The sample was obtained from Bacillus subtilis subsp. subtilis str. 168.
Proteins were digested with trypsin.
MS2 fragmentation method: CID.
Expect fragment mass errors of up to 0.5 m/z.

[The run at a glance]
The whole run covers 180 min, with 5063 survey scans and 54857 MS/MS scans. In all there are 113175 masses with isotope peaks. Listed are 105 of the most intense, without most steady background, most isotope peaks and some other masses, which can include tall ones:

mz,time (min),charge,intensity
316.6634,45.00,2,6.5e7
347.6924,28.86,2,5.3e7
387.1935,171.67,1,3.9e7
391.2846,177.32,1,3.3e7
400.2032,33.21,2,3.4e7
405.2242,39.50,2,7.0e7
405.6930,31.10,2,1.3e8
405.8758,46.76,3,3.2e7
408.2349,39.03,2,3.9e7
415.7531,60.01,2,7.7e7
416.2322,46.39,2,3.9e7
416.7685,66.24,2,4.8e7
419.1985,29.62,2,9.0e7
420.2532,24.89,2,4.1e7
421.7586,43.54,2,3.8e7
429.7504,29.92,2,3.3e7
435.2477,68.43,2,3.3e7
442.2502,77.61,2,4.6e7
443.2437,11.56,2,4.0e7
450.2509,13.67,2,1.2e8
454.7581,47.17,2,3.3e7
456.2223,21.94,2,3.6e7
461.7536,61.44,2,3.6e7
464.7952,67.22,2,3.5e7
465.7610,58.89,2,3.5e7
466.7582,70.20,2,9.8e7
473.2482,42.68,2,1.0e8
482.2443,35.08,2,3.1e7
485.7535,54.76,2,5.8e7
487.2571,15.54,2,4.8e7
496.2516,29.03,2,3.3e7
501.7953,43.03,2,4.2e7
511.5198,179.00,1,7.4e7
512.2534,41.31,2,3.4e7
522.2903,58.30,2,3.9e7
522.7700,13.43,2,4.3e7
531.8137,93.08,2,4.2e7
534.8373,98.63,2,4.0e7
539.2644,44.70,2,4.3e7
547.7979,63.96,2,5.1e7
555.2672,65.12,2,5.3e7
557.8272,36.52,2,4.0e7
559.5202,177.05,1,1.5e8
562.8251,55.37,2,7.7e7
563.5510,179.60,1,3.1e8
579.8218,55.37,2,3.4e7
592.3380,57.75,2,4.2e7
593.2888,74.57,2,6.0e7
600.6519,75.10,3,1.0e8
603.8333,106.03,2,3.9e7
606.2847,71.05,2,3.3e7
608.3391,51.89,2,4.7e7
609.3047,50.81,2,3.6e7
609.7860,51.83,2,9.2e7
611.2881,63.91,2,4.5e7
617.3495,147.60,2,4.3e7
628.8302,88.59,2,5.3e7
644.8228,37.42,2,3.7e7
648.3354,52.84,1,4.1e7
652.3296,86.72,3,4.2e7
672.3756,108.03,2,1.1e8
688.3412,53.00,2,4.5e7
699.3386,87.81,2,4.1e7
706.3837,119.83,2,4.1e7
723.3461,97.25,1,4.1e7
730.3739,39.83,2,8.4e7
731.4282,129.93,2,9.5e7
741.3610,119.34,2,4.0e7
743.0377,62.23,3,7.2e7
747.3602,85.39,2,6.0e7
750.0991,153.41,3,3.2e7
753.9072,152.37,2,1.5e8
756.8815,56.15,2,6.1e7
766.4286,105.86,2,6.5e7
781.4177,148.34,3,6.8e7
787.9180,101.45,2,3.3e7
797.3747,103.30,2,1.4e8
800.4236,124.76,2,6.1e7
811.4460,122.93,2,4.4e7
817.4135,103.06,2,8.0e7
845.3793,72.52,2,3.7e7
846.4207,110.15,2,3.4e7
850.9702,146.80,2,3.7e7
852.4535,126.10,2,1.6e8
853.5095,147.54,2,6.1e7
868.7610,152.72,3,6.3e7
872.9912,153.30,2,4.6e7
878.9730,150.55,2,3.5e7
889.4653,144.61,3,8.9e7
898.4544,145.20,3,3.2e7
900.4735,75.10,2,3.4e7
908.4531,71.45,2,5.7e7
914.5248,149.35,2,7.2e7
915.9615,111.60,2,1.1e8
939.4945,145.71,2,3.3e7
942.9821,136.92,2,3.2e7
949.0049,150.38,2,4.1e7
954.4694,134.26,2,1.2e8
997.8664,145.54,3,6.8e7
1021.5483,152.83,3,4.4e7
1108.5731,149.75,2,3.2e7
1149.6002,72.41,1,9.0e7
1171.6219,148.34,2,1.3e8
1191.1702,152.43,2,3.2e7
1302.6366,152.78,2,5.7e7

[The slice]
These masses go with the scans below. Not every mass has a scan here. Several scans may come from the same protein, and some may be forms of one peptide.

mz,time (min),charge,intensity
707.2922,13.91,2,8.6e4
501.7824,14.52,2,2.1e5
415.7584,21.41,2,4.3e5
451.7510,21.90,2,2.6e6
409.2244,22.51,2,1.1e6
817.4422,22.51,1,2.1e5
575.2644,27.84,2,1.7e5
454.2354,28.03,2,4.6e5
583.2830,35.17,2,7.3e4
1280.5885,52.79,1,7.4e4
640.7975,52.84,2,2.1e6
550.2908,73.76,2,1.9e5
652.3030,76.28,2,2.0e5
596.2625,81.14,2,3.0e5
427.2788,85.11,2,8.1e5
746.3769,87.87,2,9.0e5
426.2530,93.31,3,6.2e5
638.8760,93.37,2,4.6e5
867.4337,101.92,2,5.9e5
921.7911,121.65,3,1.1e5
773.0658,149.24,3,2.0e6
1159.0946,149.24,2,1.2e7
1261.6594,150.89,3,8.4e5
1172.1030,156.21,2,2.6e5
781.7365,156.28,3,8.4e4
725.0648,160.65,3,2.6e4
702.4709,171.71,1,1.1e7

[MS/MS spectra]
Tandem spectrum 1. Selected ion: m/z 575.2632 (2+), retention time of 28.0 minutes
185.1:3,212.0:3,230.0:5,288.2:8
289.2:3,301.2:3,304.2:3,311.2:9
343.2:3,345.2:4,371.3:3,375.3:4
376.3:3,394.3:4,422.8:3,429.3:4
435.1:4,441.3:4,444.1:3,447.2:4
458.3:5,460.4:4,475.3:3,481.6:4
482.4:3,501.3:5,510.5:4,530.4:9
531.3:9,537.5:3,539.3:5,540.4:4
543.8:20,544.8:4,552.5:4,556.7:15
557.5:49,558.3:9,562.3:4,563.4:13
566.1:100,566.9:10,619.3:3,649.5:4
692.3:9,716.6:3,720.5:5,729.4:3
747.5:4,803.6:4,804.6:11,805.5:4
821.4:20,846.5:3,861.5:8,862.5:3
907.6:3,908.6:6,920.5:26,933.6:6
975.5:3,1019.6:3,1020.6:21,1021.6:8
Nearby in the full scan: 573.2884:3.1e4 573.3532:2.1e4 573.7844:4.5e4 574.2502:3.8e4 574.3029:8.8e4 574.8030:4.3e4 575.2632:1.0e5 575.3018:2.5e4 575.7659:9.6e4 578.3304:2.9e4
Annotated peaks: 304.2: y2 +ER, 435.1: y3 +M, 563.4: y4 +Q, 692.3: y5 +E, 821.4: y6 +E, 920.5: y7 +V, 230.0: b2 +[+57.0215]-AT, 458.3: b4 +VE, 846.5: b7 +EQM, 975.5: b8 +E, 212.0: b2-H2O, 311.2: b3-H2O, 301.2: a3, 566.1: prec-H2O 2+
Best hit: [+57.0215]-ATVEEQMER, 0.65

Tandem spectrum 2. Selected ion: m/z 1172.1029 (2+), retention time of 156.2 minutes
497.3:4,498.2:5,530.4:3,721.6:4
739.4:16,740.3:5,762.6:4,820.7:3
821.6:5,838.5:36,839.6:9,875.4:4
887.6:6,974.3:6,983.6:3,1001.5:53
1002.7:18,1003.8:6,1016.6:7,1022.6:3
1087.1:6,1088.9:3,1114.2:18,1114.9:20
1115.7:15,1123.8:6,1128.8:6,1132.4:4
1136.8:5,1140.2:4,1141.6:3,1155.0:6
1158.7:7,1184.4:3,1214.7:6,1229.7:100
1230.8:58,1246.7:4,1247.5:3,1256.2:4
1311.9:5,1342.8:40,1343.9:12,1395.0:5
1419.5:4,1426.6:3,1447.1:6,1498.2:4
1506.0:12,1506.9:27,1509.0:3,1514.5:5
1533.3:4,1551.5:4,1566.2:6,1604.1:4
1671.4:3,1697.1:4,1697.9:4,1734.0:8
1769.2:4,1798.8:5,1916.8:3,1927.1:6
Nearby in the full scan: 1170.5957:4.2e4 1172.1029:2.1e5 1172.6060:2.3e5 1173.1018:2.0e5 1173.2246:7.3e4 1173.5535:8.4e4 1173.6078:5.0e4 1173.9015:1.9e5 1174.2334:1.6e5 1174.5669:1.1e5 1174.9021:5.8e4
Annotated peaks: 762.6: y6, 875.4: y7 +L, 1229.7: y10 +PEQ, 1342.8: y11 +L, 1506.0: y12 +Y, 1734.0: y14 +EV, 497.3: b4, 739.4: b6 +LE, 838.5: b7 +V, 1001.5: b8 +Y, 1114.9: b9 +L, 1927.1: b16, 721.6: b6-H2O, 820.7: b7-H2O, 983.6: b8-H2O, 740.3: b6 isotope, 839.6: b7 isotope, 1002.7: b8 isotope, 1230.8: y10 isotope, 1343.9: y11 isotope
Best hit: [+26.0157]-ELDILEVYLPEQLSEEELR, 0.90

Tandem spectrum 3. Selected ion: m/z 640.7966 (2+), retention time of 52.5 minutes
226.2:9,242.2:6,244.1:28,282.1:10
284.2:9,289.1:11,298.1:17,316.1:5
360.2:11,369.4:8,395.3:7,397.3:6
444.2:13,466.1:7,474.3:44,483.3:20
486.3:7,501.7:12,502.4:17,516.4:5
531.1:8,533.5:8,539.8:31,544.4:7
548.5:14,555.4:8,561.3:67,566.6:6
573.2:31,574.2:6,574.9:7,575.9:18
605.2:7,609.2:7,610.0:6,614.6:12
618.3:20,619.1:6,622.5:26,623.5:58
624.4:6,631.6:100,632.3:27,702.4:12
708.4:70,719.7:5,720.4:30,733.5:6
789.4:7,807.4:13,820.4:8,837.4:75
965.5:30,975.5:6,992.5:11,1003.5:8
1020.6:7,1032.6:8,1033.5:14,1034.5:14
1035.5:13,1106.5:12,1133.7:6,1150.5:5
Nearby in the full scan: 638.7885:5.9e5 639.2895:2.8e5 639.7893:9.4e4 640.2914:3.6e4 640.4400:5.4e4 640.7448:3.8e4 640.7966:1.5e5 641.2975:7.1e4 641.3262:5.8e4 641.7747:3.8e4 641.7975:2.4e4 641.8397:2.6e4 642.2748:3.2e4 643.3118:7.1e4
Annotated peaks: 289.1: y2 +NR, 360.2: y3 +A, 474.3: y4 +N, 561.3: y5 +S, 708.4: y6 +F, 837.4: y7 +E, 965.5: y8 +Q, 483.3: y8 2+, 539.8: y9 2+ +L, 316.1: b3 +DSL, 444.2: b4 +Q, 573.2: b5 +E, 720.4: b6 +F, 807.4: b7 +S, 992.5: b9 +NA, 1106.5: b10 +N, 820.4: y7-NH3, 298.1: b3-H2O, 555.4: b5-H2O, 702.4: b6-H2O, 789.4: b7-H2O, 975.5: b9-NH3, 631.6: prec-H2O 2+, 574.2: b5 isotope
Best hit: DSLQEFSNANR, 0.99

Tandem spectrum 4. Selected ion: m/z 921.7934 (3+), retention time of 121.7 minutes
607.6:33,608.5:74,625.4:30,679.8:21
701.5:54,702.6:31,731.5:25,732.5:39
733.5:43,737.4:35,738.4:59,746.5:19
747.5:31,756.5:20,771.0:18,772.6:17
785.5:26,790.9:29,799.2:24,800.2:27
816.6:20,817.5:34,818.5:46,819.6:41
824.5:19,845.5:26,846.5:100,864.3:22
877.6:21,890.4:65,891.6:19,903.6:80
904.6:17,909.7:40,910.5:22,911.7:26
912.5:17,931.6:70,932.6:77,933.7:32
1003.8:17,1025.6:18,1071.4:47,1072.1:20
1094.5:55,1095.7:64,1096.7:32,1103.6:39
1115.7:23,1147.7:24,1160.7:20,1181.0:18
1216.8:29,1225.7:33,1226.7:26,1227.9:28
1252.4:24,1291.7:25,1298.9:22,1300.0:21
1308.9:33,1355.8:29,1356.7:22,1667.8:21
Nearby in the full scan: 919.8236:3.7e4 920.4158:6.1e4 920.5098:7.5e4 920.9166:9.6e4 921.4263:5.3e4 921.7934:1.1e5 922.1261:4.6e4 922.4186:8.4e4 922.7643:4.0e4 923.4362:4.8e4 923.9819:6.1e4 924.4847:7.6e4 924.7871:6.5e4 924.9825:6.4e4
Annotated peaks: 890.4: y9, 1147.7: y12 +GSL, 1291.7: y14 +GS, 731.5: y16 2+ +GL, 824.5: y18 2+ +AD, 909.7: y20 2+ +AV, 785.5: b7, 1115.7: b10 +C[+57.0215]AV, 679.8: b13 2+ +ADG, 1181.0: b24 2+, 1216.8: b25 2+ +A, 1252.4: b26 2+ +A, 1308.9: b27 2+ +I, 891.6: y9 isotope
Best hit: ADDKELIC[+57.0215]AVADGLGSGSLANESSAAIK at M+1, 0.99

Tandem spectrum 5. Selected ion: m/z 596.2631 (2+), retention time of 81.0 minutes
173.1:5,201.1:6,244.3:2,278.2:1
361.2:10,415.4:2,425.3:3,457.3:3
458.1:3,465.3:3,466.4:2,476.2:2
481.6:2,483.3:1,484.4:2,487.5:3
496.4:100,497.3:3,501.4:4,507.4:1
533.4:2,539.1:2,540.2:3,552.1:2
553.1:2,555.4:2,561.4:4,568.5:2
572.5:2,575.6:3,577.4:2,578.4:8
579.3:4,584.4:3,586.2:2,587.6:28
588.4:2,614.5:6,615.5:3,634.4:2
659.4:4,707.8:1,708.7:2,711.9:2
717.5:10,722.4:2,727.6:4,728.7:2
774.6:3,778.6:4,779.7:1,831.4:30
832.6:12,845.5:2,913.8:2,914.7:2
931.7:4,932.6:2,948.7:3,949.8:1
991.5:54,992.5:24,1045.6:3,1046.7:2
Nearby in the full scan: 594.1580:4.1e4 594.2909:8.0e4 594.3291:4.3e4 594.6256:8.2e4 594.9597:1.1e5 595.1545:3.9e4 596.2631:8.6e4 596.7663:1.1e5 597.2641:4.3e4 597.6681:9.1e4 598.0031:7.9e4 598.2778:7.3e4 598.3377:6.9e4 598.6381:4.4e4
Annotated peaks: 278.2: y2 +MK, 425.3: y3 +F, 659.4: y5 +SF, 774.6: y6 +D, 831.4: y7 +G, 991.5: y8 +C[+57.0215], 496.4: y8 2+, 201.1: b2 +SI, 361.2: b3 +C[+57.0215], 1045.6: b9, 587.6: prec-H2O 2+, 832.6: y7 isotope, 992.5: y8 isotope, 1046.7: b9 isotope
Best hit: SIC[+57.0215]GDSFFMK, 0.99

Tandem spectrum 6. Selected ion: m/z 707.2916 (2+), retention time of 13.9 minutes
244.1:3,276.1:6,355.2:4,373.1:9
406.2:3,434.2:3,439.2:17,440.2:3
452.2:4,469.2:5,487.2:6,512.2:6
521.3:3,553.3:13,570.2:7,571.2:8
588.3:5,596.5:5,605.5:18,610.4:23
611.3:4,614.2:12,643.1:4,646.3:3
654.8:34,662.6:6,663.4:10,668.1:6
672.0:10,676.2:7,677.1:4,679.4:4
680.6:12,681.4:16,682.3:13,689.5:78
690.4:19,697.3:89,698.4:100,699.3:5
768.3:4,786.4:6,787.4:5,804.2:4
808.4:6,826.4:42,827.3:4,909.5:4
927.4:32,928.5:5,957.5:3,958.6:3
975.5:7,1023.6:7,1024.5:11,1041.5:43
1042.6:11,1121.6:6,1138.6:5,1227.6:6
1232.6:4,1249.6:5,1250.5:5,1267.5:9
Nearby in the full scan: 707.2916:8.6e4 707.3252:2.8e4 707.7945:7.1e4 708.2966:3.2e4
Annotated peaks: 276.1: y2 +EK, 439.2: y3 +Y, 553.3: y4 +N, 610.4: y5 +G, 697.3: y6 +S, 826.4: y7 +E, 927.4: y8 +T, 1041.5: y9 +N, 521.3: y9 2+, 1227.6: y11 +GE, 614.2: y11 2+, 672.0: y12 2+ +D, 244.1: b3 +ADG, 373.1: b4 +E, 487.2: b5 +N, 588.3: b6 +T, 804.2: b8 +ES, 975.5: b10 +GN, 1267.5: b12 +YE, 679.4: y6-H2O, 808.4: y7-H2O, 1024.5: y9-NH3, 605.5: y11-H2O 2+, 355.2: b4-H2O, 469.2: b5-H2O, 570.2: b6-H2O, 571.2: b6-NH3, 786.4: b8-H2O, 1121.6: b11-NH3, 1249.6: b12-H2O, 698.4: prec-H2O 2+, 440.2: y3 isotope, 611.3: y5 isotope, 827.3: y7 isotope, 928.5: y8 isotope, 1042.6: y9 isotope
Best hit: ADGENTESGNYEK, 0.99

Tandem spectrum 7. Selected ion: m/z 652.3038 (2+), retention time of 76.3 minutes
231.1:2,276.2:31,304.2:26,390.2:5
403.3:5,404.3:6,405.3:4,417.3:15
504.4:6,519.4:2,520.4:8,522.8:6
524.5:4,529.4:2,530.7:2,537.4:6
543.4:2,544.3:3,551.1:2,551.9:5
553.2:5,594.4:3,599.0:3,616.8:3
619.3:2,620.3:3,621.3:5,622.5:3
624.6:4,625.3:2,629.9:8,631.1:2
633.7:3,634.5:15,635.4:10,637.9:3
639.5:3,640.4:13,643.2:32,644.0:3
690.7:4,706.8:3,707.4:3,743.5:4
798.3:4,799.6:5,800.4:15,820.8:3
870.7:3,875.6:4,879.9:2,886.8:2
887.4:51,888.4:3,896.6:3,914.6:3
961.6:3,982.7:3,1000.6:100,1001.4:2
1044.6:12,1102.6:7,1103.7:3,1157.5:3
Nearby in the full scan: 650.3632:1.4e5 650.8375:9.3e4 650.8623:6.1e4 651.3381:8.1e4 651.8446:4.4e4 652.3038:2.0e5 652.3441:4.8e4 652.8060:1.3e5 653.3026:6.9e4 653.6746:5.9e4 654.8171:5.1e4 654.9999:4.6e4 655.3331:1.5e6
Annotated peaks: 390.2: y3 +NEK, 553.2: y4 +Y, 640.4: y5 +S, 800.4: y6 +C[+57.0215], 887.4: y7 +S, 1000.6: y8 +L, 304.2: b2 +[+57.0215]-FV, 417.3: b3 +L, 504.4: b4 +S, 914.6: b7 +C[+57.0215]SY, 1157.5: b9 +NE, 896.6: b7-H2O, 276.2: y2 or a2, 643.2: prec-H2O 2+, 888.4: y7 isotope, 1001.4: y8 isotope
Best hit: [+57.0215]-FVLSC[+57.0215]SYNEK, 0.70

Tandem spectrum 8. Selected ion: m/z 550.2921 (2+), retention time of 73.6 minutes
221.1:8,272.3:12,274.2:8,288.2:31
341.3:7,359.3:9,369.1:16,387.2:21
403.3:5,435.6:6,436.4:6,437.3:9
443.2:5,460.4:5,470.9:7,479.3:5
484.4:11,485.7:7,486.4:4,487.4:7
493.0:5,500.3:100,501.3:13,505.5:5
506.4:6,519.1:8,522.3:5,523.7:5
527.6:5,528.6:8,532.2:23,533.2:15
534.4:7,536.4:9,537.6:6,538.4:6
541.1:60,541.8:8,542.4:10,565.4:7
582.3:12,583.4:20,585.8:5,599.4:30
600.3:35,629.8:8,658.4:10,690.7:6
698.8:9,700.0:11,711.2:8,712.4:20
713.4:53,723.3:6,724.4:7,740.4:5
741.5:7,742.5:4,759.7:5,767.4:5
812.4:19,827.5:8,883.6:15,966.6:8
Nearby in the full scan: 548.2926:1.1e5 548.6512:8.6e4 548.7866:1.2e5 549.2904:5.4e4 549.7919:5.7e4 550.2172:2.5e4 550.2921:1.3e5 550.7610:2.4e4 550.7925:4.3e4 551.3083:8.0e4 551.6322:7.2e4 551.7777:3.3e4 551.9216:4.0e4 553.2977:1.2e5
Annotated peaks: 288.2: y2 +IR, 403.3: y3 +D, 500.3: y4 +P, 599.4: y5 +V, 713.4: y6 +N, 883.6: y8 +GL, 274.2: b3 +TDG, 387.2: b4 +L, 600.3: b6 +NV, 812.4: b8 +PD, 369.1: b4-H2O, 359.3: a4, 582.3: b6-H2O or y5-NH3, 541.1: prec-H2O 2+
Best hit: TDGLNVPDIR, 0.99

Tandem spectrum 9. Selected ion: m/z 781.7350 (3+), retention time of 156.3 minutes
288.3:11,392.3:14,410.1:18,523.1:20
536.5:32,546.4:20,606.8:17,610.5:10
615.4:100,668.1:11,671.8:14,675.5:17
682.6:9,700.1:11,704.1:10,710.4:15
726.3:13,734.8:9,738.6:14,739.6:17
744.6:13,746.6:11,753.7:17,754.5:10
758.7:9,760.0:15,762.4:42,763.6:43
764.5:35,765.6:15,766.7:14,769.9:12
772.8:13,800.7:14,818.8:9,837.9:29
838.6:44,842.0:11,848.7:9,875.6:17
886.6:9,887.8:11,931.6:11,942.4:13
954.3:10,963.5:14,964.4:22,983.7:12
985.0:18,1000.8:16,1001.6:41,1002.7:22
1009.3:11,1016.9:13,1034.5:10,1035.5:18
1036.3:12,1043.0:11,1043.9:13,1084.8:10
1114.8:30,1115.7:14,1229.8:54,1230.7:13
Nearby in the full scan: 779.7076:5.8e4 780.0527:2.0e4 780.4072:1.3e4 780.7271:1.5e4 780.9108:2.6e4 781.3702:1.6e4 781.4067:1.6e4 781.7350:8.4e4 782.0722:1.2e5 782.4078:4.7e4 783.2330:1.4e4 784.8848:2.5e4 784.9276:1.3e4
Same neutral mass as scan 2, at another charge and at about the same time. The peaks in common include scan 2's b6, b7, b8, b9, y6, y7 and y10.
Annotated peaks: 288.3: y2 +LR, 546.4: y4 +EE, 675.5: y5 +E, 762.4: y6 +S, 875.6: y7 +L, 1229.8: y10 +PEQ, 615.4: y10 2+, 753.7: y12 2+ +YL, 610.5: b5, 739.6: b6 +E, 838.6: b7 +V, 1001.6: b8 +Y, 1114.8: b9 +L, 964.4: b16 2+, 983.7: b8-H2O, 744.6: y12-H2O 2+ or y6-H2O, 1002.7: b8 isotope, 1115.7: b9 isotope, 1230.7: y10 isotope
Best hit: [+26.0157]-ELDILEVYLPEQLSEEELR, 0.80

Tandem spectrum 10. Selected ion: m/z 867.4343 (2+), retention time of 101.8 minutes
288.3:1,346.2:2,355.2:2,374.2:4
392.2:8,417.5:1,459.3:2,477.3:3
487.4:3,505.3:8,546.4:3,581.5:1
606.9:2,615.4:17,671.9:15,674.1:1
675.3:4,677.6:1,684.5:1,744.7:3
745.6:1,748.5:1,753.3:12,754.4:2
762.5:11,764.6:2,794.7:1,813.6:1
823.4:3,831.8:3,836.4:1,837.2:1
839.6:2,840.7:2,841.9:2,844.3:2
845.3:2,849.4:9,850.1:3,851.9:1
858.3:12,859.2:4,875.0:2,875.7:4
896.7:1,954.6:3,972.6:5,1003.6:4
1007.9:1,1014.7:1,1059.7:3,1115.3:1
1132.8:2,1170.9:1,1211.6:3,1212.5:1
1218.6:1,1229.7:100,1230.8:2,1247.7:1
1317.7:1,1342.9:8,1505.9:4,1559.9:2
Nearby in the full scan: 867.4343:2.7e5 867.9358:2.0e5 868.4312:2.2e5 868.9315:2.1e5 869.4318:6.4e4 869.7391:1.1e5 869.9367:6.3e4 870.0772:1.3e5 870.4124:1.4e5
Relative to scan 2, the neutral mass is about 609.34 Da lighter. Recurring here: that scan's y6, y7, y10, y11 and y12. Shifted by that mass: scan 2's b8 to 392.2 (b3 here), b9 to 505.3 (b4 here).
Annotated peaks: 546.4: y4, 675.3: y5 +E, 762.5: y6 +S, 875.7: y7 +L, 1003.6: y8 +Q, 1132.8: y9 +E, 1229.7: y10 +P, 615.4: y10 2+, 1342.9: y11 +L, 671.9: y11 2+, 1505.9: y12 +Y, 753.3: y12 2+, 392.2: b3 +EVY, 505.3: b4 +L, 972.6: b8, 1059.7: b9 +S, 1559.9: b13, 1211.6: y10-H2O, 374.2: b3-H2O, 487.4: b4-H2O, 954.6: b8-H2O, 477.3: a4, 858.3: prec-H2O 2+, 1212.5: y10-H2O isotope, 1230.8: y10 isotope
Best hit: EVYLPEQLSEEELR, 0.99

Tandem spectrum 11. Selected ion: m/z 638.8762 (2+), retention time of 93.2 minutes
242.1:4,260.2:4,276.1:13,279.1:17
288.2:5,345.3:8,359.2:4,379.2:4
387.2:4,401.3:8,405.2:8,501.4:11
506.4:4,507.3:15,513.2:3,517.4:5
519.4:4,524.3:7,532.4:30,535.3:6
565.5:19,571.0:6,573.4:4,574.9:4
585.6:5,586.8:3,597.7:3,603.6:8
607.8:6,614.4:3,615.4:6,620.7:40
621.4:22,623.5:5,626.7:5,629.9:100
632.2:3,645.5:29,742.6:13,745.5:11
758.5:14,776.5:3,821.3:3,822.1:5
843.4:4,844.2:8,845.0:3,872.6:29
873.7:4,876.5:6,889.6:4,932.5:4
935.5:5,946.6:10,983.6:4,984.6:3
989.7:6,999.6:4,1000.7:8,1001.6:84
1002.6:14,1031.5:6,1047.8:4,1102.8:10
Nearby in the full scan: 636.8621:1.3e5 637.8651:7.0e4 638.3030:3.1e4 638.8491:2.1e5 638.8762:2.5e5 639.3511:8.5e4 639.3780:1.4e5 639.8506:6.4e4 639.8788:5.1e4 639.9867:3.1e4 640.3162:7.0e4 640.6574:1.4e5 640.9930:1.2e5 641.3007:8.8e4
Annotated peaks: 288.2: y2 +IR, 401.3: y3 +L, 532.4: y4 +M, 645.5: y5 +L, 758.5: y6 +L, 872.6: y7 +N, 1001.6: y8 +E, 565.5: y9 2+ +K, 276.1: b2 +FK, 405.2: b3 +E, 519.4: b4 +N, 745.5: b6 +LL, 876.5: b7 +M, 989.7: b8 +L, 1102.8: b9 +I, 983.6: y8-H2O, 387.2: b3-H2O, 614.4: b5-H2O, 615.4: b5-NH3, 501.4: b4-H2O or y8 2+, 629.9: prec-H2O 2+, 873.7: y7 isotope, 1002.6: y8 isotope
Best hit: FKENLLMLIR, 0.99

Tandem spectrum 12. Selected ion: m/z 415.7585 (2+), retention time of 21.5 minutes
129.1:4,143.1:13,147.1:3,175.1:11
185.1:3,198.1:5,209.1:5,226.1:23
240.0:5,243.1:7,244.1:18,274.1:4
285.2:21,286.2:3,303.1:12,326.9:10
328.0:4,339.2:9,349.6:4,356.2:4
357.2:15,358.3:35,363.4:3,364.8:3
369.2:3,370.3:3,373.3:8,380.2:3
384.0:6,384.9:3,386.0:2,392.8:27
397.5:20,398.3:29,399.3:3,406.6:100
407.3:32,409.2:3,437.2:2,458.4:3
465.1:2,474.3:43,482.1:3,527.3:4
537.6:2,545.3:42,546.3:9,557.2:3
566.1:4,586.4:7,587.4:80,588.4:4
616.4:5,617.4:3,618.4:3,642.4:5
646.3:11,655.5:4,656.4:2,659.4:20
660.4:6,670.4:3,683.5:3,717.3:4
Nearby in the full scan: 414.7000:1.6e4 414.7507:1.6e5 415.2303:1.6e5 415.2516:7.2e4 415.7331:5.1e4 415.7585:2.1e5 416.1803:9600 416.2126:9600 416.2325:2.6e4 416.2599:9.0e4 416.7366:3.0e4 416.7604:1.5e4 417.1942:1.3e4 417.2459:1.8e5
Annotated peaks: 175.1: y1 +R, 274.1: y2 +V, 373.3: y3 +V, 474.3: y4 +T, 587.4: y5 +L, 358.3: y6 2+ +K, 244.1: b2 +DK, 357.2: b3 +L, 458.4: b4 +T, 656.4: b6 +VV, 356.2: y3-NH3, 285.2: y5-H2O 2+, 226.1: b2-H2O, 339.2: b3-H2O, 406.6: prec-H2O 2+, 588.4: y5 isotope
Best hit: DKLTVVR, 0.99

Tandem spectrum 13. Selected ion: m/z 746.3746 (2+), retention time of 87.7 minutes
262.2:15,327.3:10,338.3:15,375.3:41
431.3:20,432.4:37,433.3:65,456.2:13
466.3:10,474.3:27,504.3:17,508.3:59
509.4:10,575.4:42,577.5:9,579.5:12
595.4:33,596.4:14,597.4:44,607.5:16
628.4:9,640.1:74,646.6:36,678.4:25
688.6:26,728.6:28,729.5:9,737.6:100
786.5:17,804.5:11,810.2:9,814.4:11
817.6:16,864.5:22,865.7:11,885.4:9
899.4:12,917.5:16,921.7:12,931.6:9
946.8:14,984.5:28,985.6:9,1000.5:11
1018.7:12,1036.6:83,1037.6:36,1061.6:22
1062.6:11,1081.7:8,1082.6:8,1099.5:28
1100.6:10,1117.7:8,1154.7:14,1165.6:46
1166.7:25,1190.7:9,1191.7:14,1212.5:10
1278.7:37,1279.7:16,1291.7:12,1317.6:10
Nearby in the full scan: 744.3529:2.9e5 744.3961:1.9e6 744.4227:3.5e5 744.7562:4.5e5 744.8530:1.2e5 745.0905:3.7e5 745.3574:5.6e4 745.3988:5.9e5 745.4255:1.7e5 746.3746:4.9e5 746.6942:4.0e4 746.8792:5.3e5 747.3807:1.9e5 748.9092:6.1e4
Annotated peaks: 262.2: y2 +SR, 375.3: y3 +L, 474.3: y4 +V, 575.4: y5 +T, 688.6: y6 +L, 817.6: y7 +E, 1061.6: y9 +DE, 1190.7: y10 +E, 1291.7: y11 +T, 646.6: y11 2+, 431.3: b4, 804.5: b7 +DEE, 917.5: b8 +L, 1117.7: b10 +TV, 1317.6: b12 +LS, 786.5: b7-H2O, 899.4: b8-H2O, 1000.5: b9-H2O, 1099.5: b10-H2O, 737.6: prec-H2O 2+, 1062.6: y9 isotope, 1100.6: b10-H2O isotope
Best hit: SLTEDEELTVLSR, 0.90

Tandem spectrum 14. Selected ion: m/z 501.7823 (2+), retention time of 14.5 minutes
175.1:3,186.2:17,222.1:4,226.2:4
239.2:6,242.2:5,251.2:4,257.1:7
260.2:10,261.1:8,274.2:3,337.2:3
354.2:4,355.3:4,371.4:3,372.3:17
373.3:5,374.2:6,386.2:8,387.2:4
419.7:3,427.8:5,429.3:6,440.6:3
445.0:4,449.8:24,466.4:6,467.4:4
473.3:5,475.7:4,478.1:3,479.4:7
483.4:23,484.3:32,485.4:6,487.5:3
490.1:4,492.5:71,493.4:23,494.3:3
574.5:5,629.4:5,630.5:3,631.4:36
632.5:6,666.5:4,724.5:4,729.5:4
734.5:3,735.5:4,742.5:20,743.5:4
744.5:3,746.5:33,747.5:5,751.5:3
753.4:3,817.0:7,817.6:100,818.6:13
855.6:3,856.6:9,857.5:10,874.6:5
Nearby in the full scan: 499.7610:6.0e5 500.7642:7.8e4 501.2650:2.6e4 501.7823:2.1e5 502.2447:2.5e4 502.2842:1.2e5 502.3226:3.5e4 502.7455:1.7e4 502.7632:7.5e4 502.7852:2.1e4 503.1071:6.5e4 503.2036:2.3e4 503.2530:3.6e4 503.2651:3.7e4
Annotated peaks: 374.2: y3 +INK, 487.5: y4 +L, 574.5: y5 +S, 631.4: y6 +G, 746.5: y7 +D, 817.6: y8 +A, 186.2: b2 +GK, 257.1: b3 +A, 372.3: b4 +D, 429.3: b5 +G, 629.4: b7 +SL, 742.5: b8 +I, 856.6: b9 +N, 729.5: y7-NH3, 239.2: b3-H2O, 354.2: b4-H2O, 355.3: b4-NH3, 724.5: b8-H2O, 492.5: prec-H2O 2+, 373.3: b4 isotope, 632.5: y6 isotope, 743.5: b8 isotope, 747.5: y7 isotope, 818.6: y8 isotope
Best hit: GKADGSLINK, 0.99

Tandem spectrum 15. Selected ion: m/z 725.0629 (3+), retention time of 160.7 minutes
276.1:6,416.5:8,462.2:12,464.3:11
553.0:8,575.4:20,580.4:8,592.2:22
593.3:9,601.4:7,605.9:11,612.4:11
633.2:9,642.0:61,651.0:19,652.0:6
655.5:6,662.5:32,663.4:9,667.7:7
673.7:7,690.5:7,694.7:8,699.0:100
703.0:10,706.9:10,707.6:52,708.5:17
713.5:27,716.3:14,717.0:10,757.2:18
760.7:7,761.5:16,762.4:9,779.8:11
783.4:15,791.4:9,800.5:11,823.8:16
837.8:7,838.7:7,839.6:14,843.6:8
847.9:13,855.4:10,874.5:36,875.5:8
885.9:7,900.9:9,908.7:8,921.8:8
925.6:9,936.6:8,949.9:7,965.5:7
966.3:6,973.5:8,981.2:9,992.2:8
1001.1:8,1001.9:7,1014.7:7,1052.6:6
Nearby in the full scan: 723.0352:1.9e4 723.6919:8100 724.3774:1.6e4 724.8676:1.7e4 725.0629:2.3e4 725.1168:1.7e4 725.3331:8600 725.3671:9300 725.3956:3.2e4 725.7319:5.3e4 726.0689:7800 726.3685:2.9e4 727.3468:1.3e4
Annotated peaks: 276.1: y2 +TR, 464.3: y4 +GM, 592.2: y5 +Q, 965.5: y20 2+, 1001.1: y21 2+ +A, 655.5: b8, 839.6: b10 +AL, 791.4: b18 2+, 580.4: b7-H2O, 553.0: b13-H2O 2+, 717.0: b17-H2O 2+, 593.3: y5 isotope
Best hit: TAAAALVGALLAVSGAIMQGMTR, 0.90

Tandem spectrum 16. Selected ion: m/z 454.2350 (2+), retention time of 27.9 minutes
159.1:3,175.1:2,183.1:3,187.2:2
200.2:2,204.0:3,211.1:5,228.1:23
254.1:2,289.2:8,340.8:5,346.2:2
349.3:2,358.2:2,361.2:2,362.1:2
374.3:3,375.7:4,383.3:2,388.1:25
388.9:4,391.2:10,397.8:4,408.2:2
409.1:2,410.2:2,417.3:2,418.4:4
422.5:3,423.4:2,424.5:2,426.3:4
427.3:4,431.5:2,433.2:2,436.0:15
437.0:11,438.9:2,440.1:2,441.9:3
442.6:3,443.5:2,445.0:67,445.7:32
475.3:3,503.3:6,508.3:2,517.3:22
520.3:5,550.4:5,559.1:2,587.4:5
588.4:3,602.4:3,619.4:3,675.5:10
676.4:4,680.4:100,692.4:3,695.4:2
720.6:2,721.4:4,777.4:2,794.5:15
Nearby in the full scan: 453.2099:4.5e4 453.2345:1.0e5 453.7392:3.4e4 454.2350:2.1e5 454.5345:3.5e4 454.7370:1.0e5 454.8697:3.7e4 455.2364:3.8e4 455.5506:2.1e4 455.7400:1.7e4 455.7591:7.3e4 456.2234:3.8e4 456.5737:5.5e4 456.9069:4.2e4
Annotated peaks: 289.2: y2 +NR, 388.1: y3 +V, 517.3: y4 +E, 680.4: y5 +Y, 340.8: y5 2+, 794.5: y6 +N, 397.8: y6 2+, 228.1: b2 +IN, 391.2: b3 +Y, 520.3: b4 +E, 619.4: b5 +V, 211.1: b2-NH3, 374.3: b3-NH3, 503.3: b4-NH3, 602.4: b5-NH3, 445.0: prec-H2O 2+
Best hit: INYEVNR, 0.99

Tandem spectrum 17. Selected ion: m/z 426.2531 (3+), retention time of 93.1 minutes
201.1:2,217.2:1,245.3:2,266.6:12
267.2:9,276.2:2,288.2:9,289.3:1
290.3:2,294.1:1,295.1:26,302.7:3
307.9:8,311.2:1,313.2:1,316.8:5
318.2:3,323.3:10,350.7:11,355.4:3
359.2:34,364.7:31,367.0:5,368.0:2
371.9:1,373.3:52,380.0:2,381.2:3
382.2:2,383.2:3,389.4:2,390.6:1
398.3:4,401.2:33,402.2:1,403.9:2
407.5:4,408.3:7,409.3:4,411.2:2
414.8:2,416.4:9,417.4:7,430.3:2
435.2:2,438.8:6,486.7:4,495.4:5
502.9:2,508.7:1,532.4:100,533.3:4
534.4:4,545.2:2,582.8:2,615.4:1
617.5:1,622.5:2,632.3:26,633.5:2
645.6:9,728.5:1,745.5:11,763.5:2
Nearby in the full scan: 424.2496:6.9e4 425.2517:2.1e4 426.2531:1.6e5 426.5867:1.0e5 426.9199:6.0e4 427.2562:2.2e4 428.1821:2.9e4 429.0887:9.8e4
The same neutral mass as scan 11, at another charge and at about the same time. Shared peaks include scan 11's b2, b6, y2, y3, y4 and y5.
Annotated peaks: 288.2: y2 +IR, 401.2: y3 +L, 201.1: y3 2+, 532.4: y4 +M, 266.6: y4 2+, 645.6: y5 +L, 323.3: y5 2+, 276.2: b2 +FK, 632.3: b5 +ENL, 316.8: b5 2+, 745.5: b6 +L, 373.3: b6 2+, 438.8: b7 2+ +M, 495.4: b8 2+ +L, 402.2: y3 isotope, 533.3: y4 isotope, 633.5: b5 isotope
Best hit: FKENLLMLIR, 0.99

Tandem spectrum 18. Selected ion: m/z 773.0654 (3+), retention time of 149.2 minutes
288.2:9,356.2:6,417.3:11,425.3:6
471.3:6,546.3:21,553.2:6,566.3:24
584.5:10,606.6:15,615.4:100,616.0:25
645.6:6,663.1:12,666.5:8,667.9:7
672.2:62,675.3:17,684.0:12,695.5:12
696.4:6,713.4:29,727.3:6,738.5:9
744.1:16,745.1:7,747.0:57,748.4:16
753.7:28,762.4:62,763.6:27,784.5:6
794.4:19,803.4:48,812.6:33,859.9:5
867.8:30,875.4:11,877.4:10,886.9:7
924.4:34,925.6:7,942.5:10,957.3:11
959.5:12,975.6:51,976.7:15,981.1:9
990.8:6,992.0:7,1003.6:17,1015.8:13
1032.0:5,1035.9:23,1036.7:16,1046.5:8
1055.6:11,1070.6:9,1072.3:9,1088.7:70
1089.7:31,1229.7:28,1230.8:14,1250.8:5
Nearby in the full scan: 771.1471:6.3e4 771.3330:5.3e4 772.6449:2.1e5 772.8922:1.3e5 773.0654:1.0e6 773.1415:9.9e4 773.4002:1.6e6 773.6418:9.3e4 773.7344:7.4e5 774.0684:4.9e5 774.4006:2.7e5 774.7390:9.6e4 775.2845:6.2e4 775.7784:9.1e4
Relative to scan 2, the neutral mass is about 26.02 Da lighter. The peaks in common include that scan's y6 and y10. Moved by the same mass: that scan's b4 to 471.3, b6 to 713.4, b7 to 812.6, b8 to 975.6, b9 to 1088.7.
Annotated peaks: 288.2: y2 +LR, 417.3: y3 +E, 546.3: y4 +E, 675.3: y5 +E, 762.4: y6 +S, 1003.6: y8 +QL, 1229.7: y10 +PE, 615.4: y10 2+, 672.2: y11 2+ +L, 753.7: y12 2+ +Y, 803.4: y13 2+ +V, 867.8: y14 2+ +E, 924.4: y15 2+ +L, 471.3: b4, 584.5: b5 +L, 713.4: b6 +E, 812.6: b7 +V, 975.6: b8 +Y, 1088.7: b9 +L, 1015.8: b17 2+, 1072.3: b18 2+ +L, 663.1: y11-H2O 2+, 695.5: b6-H2O, 784.5: a7, 696.4: b6-H2O isotope, 976.7: b8 isotope, 1089.7: b9 isotope, 1230.8: y10 isotope
Best hit: ELDILEVYLPEQLSEEELR, 0.99

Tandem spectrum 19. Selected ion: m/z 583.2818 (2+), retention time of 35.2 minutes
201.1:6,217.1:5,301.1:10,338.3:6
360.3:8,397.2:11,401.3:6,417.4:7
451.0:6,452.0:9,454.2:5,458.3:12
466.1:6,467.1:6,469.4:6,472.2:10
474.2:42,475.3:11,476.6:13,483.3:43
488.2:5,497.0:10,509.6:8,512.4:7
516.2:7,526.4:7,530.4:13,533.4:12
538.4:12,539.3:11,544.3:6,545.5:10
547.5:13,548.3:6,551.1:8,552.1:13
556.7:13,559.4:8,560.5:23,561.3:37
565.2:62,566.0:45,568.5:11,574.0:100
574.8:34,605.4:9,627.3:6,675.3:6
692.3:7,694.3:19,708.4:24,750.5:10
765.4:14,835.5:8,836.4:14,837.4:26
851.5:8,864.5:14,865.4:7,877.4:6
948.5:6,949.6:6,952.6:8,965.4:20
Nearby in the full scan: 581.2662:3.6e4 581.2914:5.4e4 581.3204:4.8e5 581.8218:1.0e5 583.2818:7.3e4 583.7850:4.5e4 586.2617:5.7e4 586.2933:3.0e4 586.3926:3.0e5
Relative to scan 3, this peptide measures about 115.03 Da lighter. Shared peaks include scan 3's y3, y4, y5, y6, y7, y8 and y8 2+. Shifted by that mass: scan 3's b3 to 201.1 (b2 here), b5 to 458.3 (b4 here), b6 to 605.4 (b5 here), b7 to 692.3 (b6 here), b9 to 877.4 (b8 here).
Annotated peaks: 360.3: y3 +ANR, 474.2: y4 +N, 561.3: y5 +S, 708.4: y6 +F, 837.4: y7 +E, 965.4: y8 +Q, 483.3: y8 2+, 201.1: b2 +SL, 458.3: b4 +QE, 605.4: b5 +F, 692.3: b6 +S, 877.4: b8 +NA, 544.3: y5-NH3, 948.5: y8-NH3, 675.3: b6-NH3, 301.1: a3, 574.0: prec-H2O 2+, 475.3: y4 isotope
Best hit: SLQEFSNANR, 0.99

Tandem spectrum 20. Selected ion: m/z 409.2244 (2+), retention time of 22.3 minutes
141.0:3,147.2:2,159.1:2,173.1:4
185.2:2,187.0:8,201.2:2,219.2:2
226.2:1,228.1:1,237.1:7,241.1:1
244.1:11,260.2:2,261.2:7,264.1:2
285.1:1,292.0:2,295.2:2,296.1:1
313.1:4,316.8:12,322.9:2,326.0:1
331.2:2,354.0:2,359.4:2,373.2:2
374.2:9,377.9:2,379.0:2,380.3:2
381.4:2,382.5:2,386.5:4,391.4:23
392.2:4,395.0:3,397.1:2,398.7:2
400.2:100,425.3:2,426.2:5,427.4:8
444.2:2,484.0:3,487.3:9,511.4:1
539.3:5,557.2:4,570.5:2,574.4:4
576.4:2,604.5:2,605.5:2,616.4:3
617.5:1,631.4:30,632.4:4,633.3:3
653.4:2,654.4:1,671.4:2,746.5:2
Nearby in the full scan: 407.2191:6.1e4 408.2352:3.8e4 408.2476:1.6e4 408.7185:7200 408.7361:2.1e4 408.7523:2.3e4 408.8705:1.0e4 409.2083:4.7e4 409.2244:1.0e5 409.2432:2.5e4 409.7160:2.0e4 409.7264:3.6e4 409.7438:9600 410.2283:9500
Relative to scan 14, the neutral mass is about 185.12 Da lighter. Shared peaks include that scan's y3, y4, y5, y6 and y7. Moved by the same mass: that scan's b4 to 187.0 (b2 here), b5 to 244.1 (b3 here), b7 to 444.2 (b5 here).
Annotated peaks: 147.2: y1 +K, 261.2: y2 +N, 374.2: y3 +I, 487.3: y4 +L, 574.4: y5 +S, 631.4: y6 +G, 746.5: y7 +D, 187.0: b2 +AD, 244.1: b3 +G, 444.2: b5 +SL, 313.1: b4-H2O, 426.2: b5-H2O, 539.3: b6-H2O, 653.4: b7-H2O, 159.1: a2, 400.2: prec-H2O 2+, 632.4: y6 isotope
Best hit: ADGSLINK, 0.99

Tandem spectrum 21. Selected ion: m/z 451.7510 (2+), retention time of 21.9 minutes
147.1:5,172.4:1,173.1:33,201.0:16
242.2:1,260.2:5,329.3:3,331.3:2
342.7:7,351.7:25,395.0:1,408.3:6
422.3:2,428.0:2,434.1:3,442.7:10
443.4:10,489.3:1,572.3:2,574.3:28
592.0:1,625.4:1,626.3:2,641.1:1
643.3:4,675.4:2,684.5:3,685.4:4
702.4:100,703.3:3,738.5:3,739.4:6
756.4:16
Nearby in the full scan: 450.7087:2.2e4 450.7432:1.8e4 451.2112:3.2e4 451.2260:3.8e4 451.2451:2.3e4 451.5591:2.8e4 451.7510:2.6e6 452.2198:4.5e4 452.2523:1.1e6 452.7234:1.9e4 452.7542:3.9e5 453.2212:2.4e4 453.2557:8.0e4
Annotated peaks: 147.1: y1 +K, 260.2: y2 +I, 331.3: y3 +A, 574.3: y5 +NE, 702.4: y6 +Q, 351.7: y6 2+, 408.3: y7 2+ +L, 201.0: b2 +SL, 329.3: b3 +Q, 572.3: b5 +NE, 643.3: b6 +A, 756.4: b7 +I, 242.2: y2-H2O, 684.5: y6-H2O, 685.4: y6-NH3, 342.7: y6-H2O 2+, 738.5: b7-H2O, 739.4: b7-NH3, 173.1: a2, 442.7: prec-H2O 2+, 703.3: y6 isotope
Best hit: SLQNEAIK, 0.99

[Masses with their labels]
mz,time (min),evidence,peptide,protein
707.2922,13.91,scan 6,ADGENTESGNYEK,fliF
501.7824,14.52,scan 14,GKADGSLINK,yqeY
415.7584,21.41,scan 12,DKLTVVR,yqeY
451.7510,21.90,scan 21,SLQNEAIK,yqeY
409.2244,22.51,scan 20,ADGSLINK,yqeY
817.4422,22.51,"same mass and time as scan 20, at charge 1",ADGSLINK,yqeY
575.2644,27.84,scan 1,[+57.0215]-ATVEEQMER (uncertain),"srfAB, if the peptide is right"
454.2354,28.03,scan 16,INYEVNR,fliF
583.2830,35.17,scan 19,SLQEFSNANR,yqeY
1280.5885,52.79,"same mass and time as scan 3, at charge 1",DSLQEFSNANR,yqeY
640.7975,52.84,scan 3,DSLQEFSNANR,yqeY
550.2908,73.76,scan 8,TDGLNVPDIR,rsbX
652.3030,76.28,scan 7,[+57.0215]-FVLSC[+57.0215]SYNEK (uncertain),"srfAB, if the peptide is right"
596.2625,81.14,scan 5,SIC[+57.0215]GDSFFMK,rsbX
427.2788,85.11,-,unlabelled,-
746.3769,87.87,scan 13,SLTEDEELTVLSR,yqeY
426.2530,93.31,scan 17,FKENLLMLIR,srfAB
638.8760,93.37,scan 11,FKENLLMLIR,srfAB
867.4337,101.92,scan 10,EVYLPEQLSEEELR,yqeY
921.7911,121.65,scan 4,ADDKELIC[+57.0215]AVADGLGSGSLANESSAAIK at M+1,rsbX
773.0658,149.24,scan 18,ELDILEVYLPEQLSEEELR,yqeY
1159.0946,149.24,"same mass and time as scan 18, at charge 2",ELDILEVYLPEQLSEEELR,yqeY
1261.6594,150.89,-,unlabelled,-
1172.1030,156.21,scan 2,[+26.0157]-ELDILEVYLPEQLSEEELR,yqeY
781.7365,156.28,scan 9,[+26.0157]-ELDILEVYLPEQLSEEELR (uncertain),"yqeY, if the peptide is right"
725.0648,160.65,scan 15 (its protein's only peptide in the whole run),TAAAALVGALLAVSGAIMQGMTR,fhuB (rests on one peptide)
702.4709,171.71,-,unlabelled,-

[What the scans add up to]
- Scans 2, 3, 10, 12, 13, 14, 18, 19, 20 and 21: 9 peptides of Uncharacterized protein YqeY (yqeY, P54464). These scans cover residues 21-27, 32-39, 44-56, 63-73, 83-101 and 132-141 of its 148 residues. Scan 9 may belong here too.
- Scans 4, 5 and 8: 3 peptides of Phosphoserine phosphatase RsbX (rsbX, P17906). These scans cover residues 23-60 and 155-164 of its 199 residues.
- Scans 6 and 16: 2 peptides of Flagellar M-ring protein (fliF, P23447). These scans cover residues 331-343 and 348-354 of its 536 residues.